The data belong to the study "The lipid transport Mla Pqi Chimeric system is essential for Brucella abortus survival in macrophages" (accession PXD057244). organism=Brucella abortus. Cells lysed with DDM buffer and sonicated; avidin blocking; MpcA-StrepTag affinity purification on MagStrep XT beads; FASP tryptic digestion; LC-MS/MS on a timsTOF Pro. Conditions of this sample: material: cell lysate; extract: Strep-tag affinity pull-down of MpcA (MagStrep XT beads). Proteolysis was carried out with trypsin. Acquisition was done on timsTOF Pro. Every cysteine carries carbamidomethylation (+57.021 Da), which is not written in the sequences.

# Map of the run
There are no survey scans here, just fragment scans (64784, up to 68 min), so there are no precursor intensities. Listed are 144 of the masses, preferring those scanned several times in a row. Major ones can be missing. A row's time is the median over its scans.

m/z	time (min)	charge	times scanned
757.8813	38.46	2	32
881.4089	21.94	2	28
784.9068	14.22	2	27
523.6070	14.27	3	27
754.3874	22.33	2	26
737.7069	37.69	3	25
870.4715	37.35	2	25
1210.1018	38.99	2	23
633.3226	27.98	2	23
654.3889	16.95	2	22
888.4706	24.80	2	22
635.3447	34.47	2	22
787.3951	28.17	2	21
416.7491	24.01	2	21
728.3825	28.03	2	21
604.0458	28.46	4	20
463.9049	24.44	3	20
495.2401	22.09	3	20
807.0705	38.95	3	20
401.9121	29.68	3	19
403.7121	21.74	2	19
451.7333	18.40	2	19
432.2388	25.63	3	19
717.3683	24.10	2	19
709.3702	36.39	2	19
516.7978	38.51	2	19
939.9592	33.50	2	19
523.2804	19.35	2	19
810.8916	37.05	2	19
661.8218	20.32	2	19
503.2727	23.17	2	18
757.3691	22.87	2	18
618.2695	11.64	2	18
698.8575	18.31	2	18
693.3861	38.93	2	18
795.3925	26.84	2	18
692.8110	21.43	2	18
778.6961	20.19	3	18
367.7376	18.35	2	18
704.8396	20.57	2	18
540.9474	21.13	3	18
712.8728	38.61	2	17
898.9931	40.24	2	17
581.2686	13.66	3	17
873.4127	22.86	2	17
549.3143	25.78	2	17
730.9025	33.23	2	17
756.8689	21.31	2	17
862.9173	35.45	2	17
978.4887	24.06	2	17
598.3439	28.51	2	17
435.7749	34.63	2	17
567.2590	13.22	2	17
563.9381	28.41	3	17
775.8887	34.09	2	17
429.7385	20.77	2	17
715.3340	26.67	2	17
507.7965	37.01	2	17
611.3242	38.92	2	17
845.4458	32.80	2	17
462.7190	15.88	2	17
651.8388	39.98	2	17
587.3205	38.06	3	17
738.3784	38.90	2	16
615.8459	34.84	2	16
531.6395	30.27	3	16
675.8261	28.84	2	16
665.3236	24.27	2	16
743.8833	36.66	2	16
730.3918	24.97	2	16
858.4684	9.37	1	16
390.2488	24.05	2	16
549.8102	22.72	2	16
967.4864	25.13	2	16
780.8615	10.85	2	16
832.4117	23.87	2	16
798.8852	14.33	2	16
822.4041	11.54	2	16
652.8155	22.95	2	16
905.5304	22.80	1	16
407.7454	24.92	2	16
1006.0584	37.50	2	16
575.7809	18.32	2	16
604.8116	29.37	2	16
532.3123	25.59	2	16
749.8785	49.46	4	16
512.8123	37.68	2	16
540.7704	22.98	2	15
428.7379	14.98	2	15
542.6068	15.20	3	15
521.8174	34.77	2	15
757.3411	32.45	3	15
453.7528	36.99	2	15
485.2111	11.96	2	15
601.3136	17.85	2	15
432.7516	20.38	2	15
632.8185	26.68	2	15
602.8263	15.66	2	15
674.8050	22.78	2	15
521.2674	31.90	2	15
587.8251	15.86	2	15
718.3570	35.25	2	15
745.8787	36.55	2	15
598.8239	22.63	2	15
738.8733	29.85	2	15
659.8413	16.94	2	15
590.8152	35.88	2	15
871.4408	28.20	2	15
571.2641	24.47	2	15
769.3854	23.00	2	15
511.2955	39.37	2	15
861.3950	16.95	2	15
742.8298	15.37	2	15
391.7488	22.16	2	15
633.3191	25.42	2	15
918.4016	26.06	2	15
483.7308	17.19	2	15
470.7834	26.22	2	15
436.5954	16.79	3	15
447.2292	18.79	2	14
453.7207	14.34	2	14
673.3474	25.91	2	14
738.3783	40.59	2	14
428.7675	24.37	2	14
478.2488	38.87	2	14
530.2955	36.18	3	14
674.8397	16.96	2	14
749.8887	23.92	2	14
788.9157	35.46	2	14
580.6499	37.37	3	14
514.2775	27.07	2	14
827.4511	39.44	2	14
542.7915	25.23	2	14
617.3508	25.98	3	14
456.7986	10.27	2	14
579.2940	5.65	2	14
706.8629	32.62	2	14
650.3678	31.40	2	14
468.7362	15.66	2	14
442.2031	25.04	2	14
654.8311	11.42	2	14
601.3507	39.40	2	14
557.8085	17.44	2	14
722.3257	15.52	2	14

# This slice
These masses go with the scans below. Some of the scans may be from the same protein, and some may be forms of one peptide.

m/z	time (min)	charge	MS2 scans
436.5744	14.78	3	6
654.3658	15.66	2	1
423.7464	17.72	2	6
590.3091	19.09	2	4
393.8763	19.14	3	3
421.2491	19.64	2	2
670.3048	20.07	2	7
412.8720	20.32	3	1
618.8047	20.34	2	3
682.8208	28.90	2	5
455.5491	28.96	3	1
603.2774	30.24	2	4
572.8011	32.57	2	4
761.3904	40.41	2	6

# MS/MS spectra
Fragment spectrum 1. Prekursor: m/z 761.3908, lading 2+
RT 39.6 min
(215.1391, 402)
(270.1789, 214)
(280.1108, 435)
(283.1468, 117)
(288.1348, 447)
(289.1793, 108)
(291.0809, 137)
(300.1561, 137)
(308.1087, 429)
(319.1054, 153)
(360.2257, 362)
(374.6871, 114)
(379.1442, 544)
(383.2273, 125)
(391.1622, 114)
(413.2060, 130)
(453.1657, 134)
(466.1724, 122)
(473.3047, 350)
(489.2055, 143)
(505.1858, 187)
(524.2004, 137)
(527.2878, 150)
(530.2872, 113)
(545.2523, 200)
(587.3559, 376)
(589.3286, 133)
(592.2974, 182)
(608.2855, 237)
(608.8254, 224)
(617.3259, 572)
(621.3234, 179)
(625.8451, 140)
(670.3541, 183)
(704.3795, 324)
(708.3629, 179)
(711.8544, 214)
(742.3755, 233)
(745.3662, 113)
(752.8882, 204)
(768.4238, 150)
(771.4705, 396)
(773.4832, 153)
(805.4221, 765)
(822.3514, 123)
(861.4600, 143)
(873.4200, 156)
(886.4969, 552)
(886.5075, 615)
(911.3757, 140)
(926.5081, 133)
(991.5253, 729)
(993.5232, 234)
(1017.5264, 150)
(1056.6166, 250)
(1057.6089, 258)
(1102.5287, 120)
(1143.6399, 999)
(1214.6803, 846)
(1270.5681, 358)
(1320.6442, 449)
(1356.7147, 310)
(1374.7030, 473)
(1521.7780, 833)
Peak identities: a2 = 280.1108, int. LDA = 300.1561, b2 = 308.1087, int. CAS = 319.1054, y4 = 360.2257, b3 = 379.1442, b4 = 466.1724, y5 = 473.3047, b5-H2O = 505.1858, y6 = 587.3559, precursor-NH3^2+ = 752.8882, y8 = 771.4705, b8 = 822.3514, y9 = 886.4969, y11 = 1056.6166, y12 = 1143.6399, y13 = 1214.6803, y14-H2O = 1356.7147, y14 = 1374.7030, precursor = 1521.7780
Rank 1: FCASGLDAINLAAAK
Est. probability: 99%
Alternatives: -

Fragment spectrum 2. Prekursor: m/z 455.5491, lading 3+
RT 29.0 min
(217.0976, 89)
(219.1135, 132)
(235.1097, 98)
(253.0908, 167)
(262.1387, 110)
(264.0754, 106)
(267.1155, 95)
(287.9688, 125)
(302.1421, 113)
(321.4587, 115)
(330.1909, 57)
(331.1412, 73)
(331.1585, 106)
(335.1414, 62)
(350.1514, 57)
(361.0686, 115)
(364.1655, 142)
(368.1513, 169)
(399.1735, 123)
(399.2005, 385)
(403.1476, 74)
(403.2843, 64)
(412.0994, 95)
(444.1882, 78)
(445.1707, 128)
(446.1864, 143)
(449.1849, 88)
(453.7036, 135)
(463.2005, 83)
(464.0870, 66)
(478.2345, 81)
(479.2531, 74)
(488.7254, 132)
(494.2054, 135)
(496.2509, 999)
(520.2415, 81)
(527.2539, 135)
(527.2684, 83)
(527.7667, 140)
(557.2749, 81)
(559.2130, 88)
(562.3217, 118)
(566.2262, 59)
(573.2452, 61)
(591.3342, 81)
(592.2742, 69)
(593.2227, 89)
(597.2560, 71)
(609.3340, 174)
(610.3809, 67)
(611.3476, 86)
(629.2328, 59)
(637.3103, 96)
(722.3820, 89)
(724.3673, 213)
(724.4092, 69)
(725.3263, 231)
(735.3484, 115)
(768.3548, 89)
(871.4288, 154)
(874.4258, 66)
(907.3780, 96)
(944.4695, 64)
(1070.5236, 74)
Peak identities: y2 = 262.1387, a2 = 267.1155, int. MQA = 331.1412, y3 = 399.2005, y4-H2O = 478.2345, b4 = 494.2054, y4 = 496.2509, y9-NH3^2+ = 527.2539, y10-H2O^2+ = 592.2742, y5 = 609.3340, y6 = 724.3673, y7 = 871.4288, y9 = 1070.5236
Rank 1: YMQAFDIPHDK
Est. probability: 99%
Alternatives: -

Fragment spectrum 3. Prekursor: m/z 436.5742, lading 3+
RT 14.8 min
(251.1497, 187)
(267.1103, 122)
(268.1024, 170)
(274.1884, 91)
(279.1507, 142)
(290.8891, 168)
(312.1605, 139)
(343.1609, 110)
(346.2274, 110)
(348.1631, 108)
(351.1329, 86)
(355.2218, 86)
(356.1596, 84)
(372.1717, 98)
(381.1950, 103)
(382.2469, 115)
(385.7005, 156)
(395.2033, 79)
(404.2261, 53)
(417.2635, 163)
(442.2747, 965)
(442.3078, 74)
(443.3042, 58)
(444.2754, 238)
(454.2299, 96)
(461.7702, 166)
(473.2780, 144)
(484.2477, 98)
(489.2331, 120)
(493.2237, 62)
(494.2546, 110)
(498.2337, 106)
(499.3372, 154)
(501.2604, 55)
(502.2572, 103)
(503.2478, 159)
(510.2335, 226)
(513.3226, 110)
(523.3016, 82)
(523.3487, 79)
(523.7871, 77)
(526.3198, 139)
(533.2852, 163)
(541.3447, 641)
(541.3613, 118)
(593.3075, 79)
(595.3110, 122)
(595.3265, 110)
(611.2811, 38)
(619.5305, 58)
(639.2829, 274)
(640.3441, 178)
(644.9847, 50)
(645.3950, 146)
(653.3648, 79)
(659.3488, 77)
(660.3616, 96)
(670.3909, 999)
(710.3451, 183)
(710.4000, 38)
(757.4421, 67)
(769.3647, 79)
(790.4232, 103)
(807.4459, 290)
Peak identities: y2 = 274.1884, int. GSLH = 395.2033, y7^2+ = 404.2261, y4 = 442.2747, b5-NH3 = 484.2477, b5 = 501.2604, y10-H2O^2+ = 523.7871, y5 = 541.3447, y6-NH3 = 653.3648, y6 = 670.3909, y7-NH3 = 790.4232, y7 = 807.4459
Rank 1: KDGSLHEVPAVR
Est. probability: 90%
Alternatives: -

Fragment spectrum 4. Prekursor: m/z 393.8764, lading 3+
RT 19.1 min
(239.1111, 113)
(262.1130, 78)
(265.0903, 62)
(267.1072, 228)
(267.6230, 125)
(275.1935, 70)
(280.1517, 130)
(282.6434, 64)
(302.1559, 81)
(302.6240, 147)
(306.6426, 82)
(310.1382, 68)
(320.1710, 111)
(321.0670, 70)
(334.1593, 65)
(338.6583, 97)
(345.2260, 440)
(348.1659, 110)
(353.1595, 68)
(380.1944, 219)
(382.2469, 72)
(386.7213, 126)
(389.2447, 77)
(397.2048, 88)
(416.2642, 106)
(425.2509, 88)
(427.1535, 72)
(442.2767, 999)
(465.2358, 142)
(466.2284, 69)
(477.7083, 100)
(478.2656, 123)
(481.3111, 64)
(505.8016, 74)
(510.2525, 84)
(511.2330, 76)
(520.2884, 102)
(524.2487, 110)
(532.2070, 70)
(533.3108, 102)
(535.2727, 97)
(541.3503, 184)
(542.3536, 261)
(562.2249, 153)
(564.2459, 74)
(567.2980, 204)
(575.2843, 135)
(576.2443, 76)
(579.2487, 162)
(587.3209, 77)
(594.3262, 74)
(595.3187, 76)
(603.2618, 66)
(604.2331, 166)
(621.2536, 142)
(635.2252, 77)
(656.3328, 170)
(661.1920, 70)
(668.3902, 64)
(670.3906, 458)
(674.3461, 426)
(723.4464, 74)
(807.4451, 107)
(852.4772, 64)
Against scan 3, the neutral mass is about 128.09 Da lighter. Shared peaks include scan 3's y4, y5, y6 and y7.
Peak identities: y3 = 345.2260, int. LHE = 380.1944, y4-NH3 = 425.2509, y4 = 442.2767, y5 = 541.3503, b6-H2O = 621.2536, y6 = 670.3906, y7 = 807.4451
Rank 1: DGSLHEVPAVR
Est. probability: 99%
Alternatives: -

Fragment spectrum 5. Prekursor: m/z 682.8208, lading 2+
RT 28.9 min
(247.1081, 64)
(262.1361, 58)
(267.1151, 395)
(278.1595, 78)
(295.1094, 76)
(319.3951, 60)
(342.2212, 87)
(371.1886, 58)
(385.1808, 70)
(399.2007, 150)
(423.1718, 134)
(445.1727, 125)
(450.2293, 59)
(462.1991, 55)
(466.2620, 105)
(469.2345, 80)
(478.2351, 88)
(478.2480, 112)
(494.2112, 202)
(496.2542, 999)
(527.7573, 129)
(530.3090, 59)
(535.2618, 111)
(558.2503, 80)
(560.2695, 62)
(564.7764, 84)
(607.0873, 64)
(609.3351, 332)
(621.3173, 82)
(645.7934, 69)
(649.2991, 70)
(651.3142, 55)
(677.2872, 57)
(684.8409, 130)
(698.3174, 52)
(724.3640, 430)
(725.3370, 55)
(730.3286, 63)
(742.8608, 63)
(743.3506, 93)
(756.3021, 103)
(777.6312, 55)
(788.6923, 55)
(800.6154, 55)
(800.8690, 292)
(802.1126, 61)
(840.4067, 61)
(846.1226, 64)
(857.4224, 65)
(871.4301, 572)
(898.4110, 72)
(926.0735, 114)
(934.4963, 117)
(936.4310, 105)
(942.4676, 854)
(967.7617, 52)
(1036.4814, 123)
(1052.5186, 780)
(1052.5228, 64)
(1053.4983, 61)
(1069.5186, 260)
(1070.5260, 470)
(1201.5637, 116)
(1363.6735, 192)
Same neutral mass as scan 2, in a different charge state and at about the same time. Shared peaks include that scan's b4, y2, y3, y4, y5, y6, y7 and y9.
Peak identities: y2 = 262.1361, a2 = 267.1151, b2 = 295.1094, y3 = 399.2007, b3 = 423.1718, int. QAFD = 462.1991, y4-H2O = 478.2351, b4 = 494.2112, y4 = 496.2542, y5 = 609.3351, y6 = 724.3640, b6 = 756.3021, y7 = 871.4301, y8 = 942.4676, y9-H2O = 1052.5186, y9-NH3 = 1053.4983, y9 = 1070.5260, y10 = 1201.5637
Rank 1: YMQAFDIPHDK
Est. probability: 99%
Alternatives: -

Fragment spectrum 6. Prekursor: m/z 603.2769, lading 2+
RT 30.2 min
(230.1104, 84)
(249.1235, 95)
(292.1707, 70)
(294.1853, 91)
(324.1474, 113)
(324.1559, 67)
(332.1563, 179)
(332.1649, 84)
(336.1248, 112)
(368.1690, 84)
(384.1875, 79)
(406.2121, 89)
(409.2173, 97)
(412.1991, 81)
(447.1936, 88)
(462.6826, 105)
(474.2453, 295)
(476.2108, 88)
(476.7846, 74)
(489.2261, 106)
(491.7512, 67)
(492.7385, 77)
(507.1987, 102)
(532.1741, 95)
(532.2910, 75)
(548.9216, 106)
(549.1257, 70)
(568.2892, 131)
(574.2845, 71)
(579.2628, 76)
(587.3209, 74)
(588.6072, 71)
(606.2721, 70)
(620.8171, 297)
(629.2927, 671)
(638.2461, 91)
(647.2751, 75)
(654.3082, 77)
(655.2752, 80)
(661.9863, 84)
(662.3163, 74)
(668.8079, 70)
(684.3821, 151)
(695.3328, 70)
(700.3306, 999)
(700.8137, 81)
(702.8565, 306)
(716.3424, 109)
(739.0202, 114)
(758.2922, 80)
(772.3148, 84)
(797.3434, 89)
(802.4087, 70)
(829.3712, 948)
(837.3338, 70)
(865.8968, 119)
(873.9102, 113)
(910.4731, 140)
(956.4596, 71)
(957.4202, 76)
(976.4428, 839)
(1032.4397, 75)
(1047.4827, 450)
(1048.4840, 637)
Peak identities: b3 = 230.1104, y2 = 294.1853, y5 = 629.2927, y6 = 700.3306, b8 = 797.3434, y7 = 829.3712, y8 = 976.4428, y9 = 1047.4827
Rank 1: SAAFEAGYDFK
Est. probability: 99%
Alternatives: -
Looks chimeric with: SLMVHVGGDNYSDKPEPLGGGGAR, 4+, precursor 604.04. Ions: b3 = 332.1649, y6 = 474.2453, b5 = 568.2892, y8 = 684.3821, y10 = 910.4731

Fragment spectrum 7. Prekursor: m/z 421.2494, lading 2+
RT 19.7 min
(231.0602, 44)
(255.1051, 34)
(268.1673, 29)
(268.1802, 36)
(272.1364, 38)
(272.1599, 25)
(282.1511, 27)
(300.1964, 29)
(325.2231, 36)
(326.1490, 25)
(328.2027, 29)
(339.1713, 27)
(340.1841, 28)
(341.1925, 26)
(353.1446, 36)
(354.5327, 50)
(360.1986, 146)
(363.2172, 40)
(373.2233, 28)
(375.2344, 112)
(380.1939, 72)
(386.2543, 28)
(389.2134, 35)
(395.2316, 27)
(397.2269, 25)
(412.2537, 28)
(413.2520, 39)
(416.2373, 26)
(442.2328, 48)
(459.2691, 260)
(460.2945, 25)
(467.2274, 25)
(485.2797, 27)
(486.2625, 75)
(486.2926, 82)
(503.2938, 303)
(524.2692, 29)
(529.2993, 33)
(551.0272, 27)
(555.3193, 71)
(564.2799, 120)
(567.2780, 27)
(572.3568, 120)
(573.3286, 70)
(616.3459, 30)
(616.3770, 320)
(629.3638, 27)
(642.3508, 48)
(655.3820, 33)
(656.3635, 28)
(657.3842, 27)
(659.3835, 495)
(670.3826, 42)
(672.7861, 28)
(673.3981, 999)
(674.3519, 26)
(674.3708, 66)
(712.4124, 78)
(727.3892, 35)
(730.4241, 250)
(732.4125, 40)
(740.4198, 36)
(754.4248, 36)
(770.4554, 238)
Peak identities: int. PGI = 268.1673, y3 = 375.2344, int. GIQI = 412.2537, y4-H2O = 485.2797, y4-NH3 = 486.2625, y4 = 503.2938, y5 = 616.3770, y6-H2O = 655.3820, y6 = 673.3981, y7 = 770.4554
Rank 1: APGIQISR
Est. probability: 99%
Alternatives: -

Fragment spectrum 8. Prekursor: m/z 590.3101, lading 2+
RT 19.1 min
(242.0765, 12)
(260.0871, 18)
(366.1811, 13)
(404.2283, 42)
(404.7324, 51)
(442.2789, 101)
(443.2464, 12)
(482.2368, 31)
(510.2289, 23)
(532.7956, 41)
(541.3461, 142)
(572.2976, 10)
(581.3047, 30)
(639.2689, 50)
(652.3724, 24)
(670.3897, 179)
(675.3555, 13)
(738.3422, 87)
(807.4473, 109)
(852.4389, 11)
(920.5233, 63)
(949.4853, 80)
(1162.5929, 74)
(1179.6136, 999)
Same neutral mass as scan 4, in a different charge state and at about the same time. Shared peaks include scan 4's y4, y5, y6 and y7.
Peak identities: b3-H2O = 242.0765, b3 = 260.0871, y7^2+ = 404.2283, y4 = 442.2789, a5 = 482.2368, b5 = 510.2289, y10^2+ = 532.7956, y5 = 541.3461, precursor-H2O^2+ = 581.3047, b6 = 639.2689, y6-H2O = 652.3724, y6 = 670.3897, b7 = 738.3422, y7 = 807.4473, y8 = 920.5233, precursor = 1179.6136
Rank 1: DGSLHEVPAVR
Est. probability: 99%
Alternatives: -

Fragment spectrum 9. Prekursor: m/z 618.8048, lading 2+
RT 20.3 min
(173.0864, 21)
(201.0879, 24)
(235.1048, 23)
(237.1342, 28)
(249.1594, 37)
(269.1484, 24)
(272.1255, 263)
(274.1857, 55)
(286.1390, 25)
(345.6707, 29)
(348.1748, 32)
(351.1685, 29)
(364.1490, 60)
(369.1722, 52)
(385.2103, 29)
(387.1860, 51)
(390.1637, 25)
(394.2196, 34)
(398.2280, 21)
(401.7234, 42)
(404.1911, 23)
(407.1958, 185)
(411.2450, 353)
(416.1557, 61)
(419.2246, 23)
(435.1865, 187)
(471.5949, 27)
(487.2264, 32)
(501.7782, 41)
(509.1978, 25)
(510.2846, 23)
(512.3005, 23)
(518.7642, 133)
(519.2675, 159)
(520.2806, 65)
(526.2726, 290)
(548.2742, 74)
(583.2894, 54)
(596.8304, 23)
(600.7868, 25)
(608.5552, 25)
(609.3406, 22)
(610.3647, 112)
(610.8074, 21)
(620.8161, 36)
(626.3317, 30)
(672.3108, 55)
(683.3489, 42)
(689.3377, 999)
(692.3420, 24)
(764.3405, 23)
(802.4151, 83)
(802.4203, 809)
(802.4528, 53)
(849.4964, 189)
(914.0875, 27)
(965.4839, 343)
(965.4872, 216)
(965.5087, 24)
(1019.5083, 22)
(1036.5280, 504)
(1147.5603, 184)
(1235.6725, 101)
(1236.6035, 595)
Peak identities: b2 = 201.0879, int. HV = 237.1342, b3 = 272.1255, y2 = 274.1857, int. EAY = 364.1490, y3-NH3 = 394.2196, a4 = 407.1958, y3 = 411.2450, int. YDH = 416.1557, b4 = 435.1865, y8^2+ = 518.7642, y8^2+ M+1 = 519.2675, a5 = 520.2806, y4 = 526.2726, b5 = 548.2742, y9^2+ = 583.2894, y5-NH3 = 672.3108, y5 = 689.3377, y6 = 802.4203, y7 = 965.4839, y8-NH3 = 1019.5083, y8 = 1036.5280, y9-H2O = 1147.5603, precursor = 1236.6035
Rank 1: AEAYIYDHVR
Est. probability: 99%
Alternatives: -

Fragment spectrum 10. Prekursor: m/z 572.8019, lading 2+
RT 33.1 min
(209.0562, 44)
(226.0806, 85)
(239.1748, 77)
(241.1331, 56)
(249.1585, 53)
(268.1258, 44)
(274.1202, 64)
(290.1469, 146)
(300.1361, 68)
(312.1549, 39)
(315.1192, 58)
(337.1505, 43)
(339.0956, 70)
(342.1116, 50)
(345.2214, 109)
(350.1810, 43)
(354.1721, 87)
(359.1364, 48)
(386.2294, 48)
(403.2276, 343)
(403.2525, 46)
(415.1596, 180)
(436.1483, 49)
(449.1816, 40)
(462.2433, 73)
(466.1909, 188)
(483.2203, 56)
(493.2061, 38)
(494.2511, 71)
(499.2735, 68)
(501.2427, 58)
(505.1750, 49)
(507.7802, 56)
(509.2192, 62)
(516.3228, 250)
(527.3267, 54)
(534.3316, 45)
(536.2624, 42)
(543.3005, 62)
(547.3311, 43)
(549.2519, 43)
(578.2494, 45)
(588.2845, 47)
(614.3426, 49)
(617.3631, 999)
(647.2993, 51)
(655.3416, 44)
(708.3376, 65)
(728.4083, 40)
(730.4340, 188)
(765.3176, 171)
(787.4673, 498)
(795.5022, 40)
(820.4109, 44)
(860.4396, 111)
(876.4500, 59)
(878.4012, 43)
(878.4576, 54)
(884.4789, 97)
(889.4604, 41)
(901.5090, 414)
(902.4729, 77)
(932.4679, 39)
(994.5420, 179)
Peak identities: b2-H2O = 226.0806, y2 = 290.1469, y3 = 403.2276, b4 = 415.1596, y4 = 516.3228, y5 = 617.3631, y6 = 730.4340, y7 = 787.4673, y8-NH3 = 884.4789, y8 = 901.5090
Rank 1: DQNGLTILDR
Est. probability: 99%
Alternatives: -

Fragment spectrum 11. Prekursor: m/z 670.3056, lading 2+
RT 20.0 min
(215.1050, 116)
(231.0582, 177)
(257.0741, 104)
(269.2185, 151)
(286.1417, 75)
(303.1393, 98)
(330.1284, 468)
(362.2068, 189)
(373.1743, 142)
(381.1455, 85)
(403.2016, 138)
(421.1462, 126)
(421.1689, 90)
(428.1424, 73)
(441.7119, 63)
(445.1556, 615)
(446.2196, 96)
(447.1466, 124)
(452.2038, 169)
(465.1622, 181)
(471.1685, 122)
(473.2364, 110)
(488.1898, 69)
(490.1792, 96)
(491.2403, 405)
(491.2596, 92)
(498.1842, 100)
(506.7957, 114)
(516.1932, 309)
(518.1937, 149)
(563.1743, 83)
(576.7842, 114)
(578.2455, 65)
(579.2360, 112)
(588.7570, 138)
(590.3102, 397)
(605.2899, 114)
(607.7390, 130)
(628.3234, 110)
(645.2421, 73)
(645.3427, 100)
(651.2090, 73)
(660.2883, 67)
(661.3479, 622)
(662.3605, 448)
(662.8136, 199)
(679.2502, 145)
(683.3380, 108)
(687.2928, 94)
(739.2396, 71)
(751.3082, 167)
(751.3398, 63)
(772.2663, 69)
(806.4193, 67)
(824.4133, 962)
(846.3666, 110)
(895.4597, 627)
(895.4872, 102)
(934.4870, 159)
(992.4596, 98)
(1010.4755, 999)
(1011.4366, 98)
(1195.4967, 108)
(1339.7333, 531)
Peak identities: b2 = 231.0582, b3 = 330.1284, y3 = 362.2068, int. DAYA = 421.1689, b4 = 445.1556, y4-H2O = 473.2364, y4 = 491.2403, b5-H2O = 498.1842, b5 = 516.1932, y5 = 590.3102, y6 = 661.3479, b6 = 679.2502, y7 = 824.4133, y8 = 895.4597, y9-H2O = 992.4596, y9 = 1010.4755
Rank 1: DDVDAYAVESQK
Est. probability: 99%
Alternatives: -

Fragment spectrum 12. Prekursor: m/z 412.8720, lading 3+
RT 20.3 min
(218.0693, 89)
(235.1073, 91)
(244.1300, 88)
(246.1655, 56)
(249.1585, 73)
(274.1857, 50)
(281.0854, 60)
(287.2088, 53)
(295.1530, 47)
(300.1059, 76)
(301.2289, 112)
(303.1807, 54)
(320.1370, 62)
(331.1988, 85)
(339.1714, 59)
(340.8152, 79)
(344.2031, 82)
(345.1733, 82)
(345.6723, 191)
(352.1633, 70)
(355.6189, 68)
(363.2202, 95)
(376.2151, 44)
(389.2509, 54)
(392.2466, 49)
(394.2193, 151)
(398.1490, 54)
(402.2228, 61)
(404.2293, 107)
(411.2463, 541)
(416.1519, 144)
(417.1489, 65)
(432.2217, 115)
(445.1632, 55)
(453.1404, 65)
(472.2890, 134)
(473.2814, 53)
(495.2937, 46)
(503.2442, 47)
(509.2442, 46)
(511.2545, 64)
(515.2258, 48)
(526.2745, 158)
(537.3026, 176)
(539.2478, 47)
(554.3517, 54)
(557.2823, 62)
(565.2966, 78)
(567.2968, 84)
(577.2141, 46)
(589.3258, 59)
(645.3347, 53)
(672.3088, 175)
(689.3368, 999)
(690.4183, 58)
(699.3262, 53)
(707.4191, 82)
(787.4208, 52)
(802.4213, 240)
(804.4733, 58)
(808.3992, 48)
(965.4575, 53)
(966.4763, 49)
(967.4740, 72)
The same neutral mass as scan 9, at another charge and at about the same time. Shared peaks include that scan's y2, y3, y4, y5 and y6.
Peak identities: a3 = 244.1300, y2 = 274.1857, y5^2+ = 345.1733, int. DHV = 352.1633, y3-NH3 = 394.2193, y3 = 411.2463, y4-NH3 = 509.2442, int. AYIY = 511.2545, int. YDHV = 515.2258, y4 = 526.2745, y5-NH3 = 672.3088, y5 = 689.3368, y6 = 802.4213
Rank 1: AEAYIYDHVR
Est. probability: 99%
Alternatives: -

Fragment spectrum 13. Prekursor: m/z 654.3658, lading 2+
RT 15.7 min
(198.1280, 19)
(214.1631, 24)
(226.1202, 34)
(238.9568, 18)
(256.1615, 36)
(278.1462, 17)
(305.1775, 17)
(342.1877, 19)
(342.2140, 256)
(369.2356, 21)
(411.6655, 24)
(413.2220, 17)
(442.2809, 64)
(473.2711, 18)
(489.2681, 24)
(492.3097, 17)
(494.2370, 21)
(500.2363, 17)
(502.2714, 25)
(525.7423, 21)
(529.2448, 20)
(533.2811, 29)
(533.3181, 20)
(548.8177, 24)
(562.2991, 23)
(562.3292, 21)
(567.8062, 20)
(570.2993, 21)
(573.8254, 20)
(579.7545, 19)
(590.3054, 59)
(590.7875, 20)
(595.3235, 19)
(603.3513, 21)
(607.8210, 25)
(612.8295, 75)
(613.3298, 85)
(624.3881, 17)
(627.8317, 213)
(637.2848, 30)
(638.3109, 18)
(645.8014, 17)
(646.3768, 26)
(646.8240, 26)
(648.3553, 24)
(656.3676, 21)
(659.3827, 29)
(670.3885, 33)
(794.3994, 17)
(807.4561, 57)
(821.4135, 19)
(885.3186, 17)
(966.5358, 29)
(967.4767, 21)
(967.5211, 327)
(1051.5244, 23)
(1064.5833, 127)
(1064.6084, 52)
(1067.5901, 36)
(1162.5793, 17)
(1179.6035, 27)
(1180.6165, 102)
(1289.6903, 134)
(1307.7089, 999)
The same neutral mass as scan 3, at another charge. Recurring here: scan 3's y4, y6 and y7.
Peak identities: b2-H2O = 226.1202, y4 = 442.2809, y11^2+ = 590.3054, y6 = 670.3885, y7 = 807.4561, y10 = 1064.5833, y11-NH3 = 1162.5793, y11 = 1179.6035, precursor = 1307.7089
Rank 1: KDGSLHEVPAVR
Est. probability: 90%
Alternatives: -

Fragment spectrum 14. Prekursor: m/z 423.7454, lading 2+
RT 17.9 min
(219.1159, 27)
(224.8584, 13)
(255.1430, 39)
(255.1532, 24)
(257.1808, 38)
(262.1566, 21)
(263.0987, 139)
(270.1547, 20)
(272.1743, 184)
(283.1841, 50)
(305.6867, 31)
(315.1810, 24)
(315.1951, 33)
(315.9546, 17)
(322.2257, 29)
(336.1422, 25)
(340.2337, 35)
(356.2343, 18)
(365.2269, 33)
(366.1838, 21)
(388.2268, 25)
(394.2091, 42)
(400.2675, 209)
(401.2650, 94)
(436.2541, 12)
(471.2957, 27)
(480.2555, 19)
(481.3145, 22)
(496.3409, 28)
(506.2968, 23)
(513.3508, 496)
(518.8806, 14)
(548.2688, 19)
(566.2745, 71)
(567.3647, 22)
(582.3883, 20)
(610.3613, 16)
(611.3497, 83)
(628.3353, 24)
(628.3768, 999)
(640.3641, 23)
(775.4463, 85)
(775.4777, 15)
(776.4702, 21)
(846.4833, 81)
Peak identities: b2 = 219.1159, y2-NH3 = 255.1430, y4^2+ = 257.1808, y2 = 272.1743, y5-H2O^2+ = 305.6867, y6^2+ = 388.2268, y3 = 400.2675, y4 = 513.3508, y5-H2O = 610.3613, y5-NH3 = 611.3497, y5 = 628.3768, y6 = 775.4463, precursor = 846.4833
Rank 1: AFDIKPR
Est. probability: 99%
Alternatives: -

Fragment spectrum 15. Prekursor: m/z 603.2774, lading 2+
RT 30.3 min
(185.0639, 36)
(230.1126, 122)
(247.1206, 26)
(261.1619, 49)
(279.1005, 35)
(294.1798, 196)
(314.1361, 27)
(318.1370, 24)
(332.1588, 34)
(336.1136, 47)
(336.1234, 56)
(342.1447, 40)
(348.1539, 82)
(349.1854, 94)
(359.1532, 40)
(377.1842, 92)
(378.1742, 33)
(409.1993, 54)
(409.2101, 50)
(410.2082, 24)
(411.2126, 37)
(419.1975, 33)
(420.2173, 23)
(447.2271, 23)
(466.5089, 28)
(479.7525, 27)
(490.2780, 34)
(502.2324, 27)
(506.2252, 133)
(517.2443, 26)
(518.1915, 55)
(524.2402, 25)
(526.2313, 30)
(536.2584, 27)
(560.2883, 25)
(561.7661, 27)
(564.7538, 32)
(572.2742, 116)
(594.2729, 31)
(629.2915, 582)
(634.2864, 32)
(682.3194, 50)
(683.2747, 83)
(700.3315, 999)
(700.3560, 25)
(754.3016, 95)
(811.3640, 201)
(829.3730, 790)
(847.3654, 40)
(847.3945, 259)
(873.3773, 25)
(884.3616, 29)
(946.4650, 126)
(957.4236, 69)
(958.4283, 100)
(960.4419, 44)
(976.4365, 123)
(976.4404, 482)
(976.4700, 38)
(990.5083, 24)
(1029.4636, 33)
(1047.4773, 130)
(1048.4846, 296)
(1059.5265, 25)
The same precursor as scan 6 and at about the same time. Shared peaks include scan 6's b3, y2, y5, y6, y7, y8 and y9.
Peak identities: b3 = 230.1126, y2 = 294.1798, int. AFE = 348.1539, a4 = 349.1854, b4 = 377.1842, y3 = 409.2101, b5 = 506.2252, y9^2+ = 524.2402, y4 = 572.2742, precursor-H2O^2+ = 594.2729, y5 = 629.2915, b7 = 634.2864, y6-H2O = 682.3194, y6 = 700.3315, y7-H2O = 811.3640, y7 = 829.3730, y8-H2O = 958.4283, y8 = 976.4404, y9-H2O = 1029.4636, y9 = 1047.4773
Rank 1: SAAFEAGYDFK
Est. probability: 99%
Alternatives: -

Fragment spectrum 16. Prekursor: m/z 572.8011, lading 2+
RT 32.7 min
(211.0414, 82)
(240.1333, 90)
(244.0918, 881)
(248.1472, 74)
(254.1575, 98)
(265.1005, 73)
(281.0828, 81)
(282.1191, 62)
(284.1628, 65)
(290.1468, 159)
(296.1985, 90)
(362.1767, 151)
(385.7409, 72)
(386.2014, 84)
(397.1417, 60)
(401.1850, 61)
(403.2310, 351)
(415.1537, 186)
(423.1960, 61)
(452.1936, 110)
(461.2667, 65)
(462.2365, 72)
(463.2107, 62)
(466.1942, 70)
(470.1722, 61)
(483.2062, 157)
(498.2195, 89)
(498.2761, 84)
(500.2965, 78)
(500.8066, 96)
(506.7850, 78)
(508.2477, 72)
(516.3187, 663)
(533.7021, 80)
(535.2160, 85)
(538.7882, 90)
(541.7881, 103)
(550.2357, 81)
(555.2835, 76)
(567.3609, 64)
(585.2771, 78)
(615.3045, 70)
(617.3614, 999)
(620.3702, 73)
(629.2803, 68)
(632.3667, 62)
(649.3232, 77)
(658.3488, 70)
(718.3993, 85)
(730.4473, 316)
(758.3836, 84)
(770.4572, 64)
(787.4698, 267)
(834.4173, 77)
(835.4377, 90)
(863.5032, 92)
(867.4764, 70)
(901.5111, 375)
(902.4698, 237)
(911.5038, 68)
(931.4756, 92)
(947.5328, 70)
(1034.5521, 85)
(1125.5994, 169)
The same precursor as scan 10 and at about the same time. Shared peaks include that scan's b4, y2, y3, y4, y5, y6, y7 and y8.
Peak identities: b2 = 244.0918, y2 = 290.1468, y3-NH3 = 386.2014, b4-H2O = 397.1417, y3 = 403.2310, b4 = 415.1537, y4 = 516.3187, y5 = 617.3614, y6 = 730.4473, y7 = 787.4698, y8 = 901.5111
Rank 1: DQNGLTILDR
Est. probability: 99%
Alternatives: -

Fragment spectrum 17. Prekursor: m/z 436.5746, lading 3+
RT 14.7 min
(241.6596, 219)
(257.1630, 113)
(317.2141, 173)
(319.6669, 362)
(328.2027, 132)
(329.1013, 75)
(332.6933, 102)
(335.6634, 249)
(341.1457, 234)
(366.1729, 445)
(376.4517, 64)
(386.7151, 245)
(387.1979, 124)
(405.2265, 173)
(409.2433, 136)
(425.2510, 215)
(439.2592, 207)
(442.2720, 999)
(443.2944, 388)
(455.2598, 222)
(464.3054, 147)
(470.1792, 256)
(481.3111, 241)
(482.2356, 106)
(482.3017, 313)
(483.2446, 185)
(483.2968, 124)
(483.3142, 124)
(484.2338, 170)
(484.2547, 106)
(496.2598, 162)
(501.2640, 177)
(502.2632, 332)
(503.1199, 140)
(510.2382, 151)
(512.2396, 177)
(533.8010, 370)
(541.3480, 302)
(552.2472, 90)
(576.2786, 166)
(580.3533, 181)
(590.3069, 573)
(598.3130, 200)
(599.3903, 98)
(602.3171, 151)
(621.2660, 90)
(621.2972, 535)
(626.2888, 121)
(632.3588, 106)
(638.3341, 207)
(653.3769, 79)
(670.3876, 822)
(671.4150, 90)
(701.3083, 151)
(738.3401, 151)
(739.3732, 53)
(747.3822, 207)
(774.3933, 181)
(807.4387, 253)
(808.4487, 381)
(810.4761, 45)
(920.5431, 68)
Same precursor as scan 3 and at about the same time. The peaks in common include that scan's b5, y4, y5, y6 and y7.
Peak identities: y2-NH3 = 257.1630, b6^2+ = 319.6669, y3-NH3 = 328.2027, y4-NH3 = 425.2510, y4 = 442.2720, b5-NH3 = 484.2338, b5 = 501.2640, y5 = 541.3480, y11^2+ = 590.3069, b6-NH3 = 621.2972, b6 = 638.3341, y6 = 670.3876, y7 = 807.4387, y8 = 920.5431
Rank 1: KDGSLHEVPAVR
Est. probability: 99%
Alternatives: -

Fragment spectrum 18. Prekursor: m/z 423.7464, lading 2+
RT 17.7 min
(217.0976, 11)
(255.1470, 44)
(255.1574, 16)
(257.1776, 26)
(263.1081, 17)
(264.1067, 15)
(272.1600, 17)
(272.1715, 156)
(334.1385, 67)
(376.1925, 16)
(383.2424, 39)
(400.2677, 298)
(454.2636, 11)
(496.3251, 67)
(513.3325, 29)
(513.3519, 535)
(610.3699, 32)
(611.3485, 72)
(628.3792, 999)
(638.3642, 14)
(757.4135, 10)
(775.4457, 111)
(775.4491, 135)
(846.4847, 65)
The same precursor as scan 14 and at about the same time. Shared peaks include that scan's y2, y3, y4, y4^2+, y5 and y6.
Peak identities: y2-NH3 = 255.1470, y4^2+ = 257.1776, y2 = 272.1715, b3 = 334.1385, y3-NH3 = 383.2424, y3 = 400.2677, int. DIKP = 454.2636, y4-NH3 = 496.3251, y4 = 513.3519, y5-H2O = 610.3699, y5-NH3 = 611.3485, y5 = 628.3792, y6 = 775.4457, precursor = 846.4847
Rank 1: AFDIKPR
Est. probability: 99%
Alternatives: -

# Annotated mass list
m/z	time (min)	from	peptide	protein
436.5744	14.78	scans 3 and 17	KDGSLHEVPAVR	Hypothetical fatty oxidation complex, beta subunit (Q578S2)
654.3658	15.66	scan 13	KDGSLHEVPAVR	Hypothetical fatty oxidation complex, beta subunit (Q578S2)
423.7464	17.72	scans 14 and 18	AFDIKPR	Hypothetical fatty oxidation complex, beta subunit (Q578S2)
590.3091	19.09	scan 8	DGSLHEVPAVR	Hypothetical fatty oxidation complex, beta subunit (Q578S2)
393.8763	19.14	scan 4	DGSLHEVPAVR	Hypothetical fatty oxidation complex, beta subunit (Q578S2)
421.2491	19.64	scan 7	APGIQISR	Hypothetical fatty oxidation complex, beta subunit (Q578S2)
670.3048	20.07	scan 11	DDVDAYAVESQK	Hypothetical fatty oxidation complex, beta subunit (Q578S2)
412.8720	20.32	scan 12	AEAYIYDHVR	Hypothetical fatty oxidation complex, beta subunit (Q578S2)
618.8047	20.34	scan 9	AEAYIYDHVR	Hypothetical fatty oxidation complex, beta subunit (Q578S2)
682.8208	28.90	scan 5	YMQAFDIPHDK	Hypothetical fatty oxidation complex, beta subunit (Q578S2)
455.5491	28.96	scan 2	YMQAFDIPHDK	Hypothetical fatty oxidation complex, beta subunit (Q578S2)
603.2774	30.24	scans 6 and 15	SAAFEAGYDFK	Hypothetical fatty oxidation complex, beta subunit (Q578S2)
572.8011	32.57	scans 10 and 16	DQNGLTILDR	Hypothetical fatty oxidation complex, beta subunit (Q578S2)
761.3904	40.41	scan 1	FCASGLDAINLAAAK	Hypothetical fatty oxidation complex, beta subunit (Q578S2)

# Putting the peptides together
- Scans 1, 2, 3, 4, 5, 6, 7, 8, 9, 10, 11, 12, 13, 14, 15, 16, 17 and 18: 10 peptides of Hypothetical fatty oxidation complex, beta subunit (BruAb2_0438, Q578S2). These scans cover residues 2-11, 19-30, 71-104, 164-175, 195-204, 276-282 and 336-346 of its 402 residues.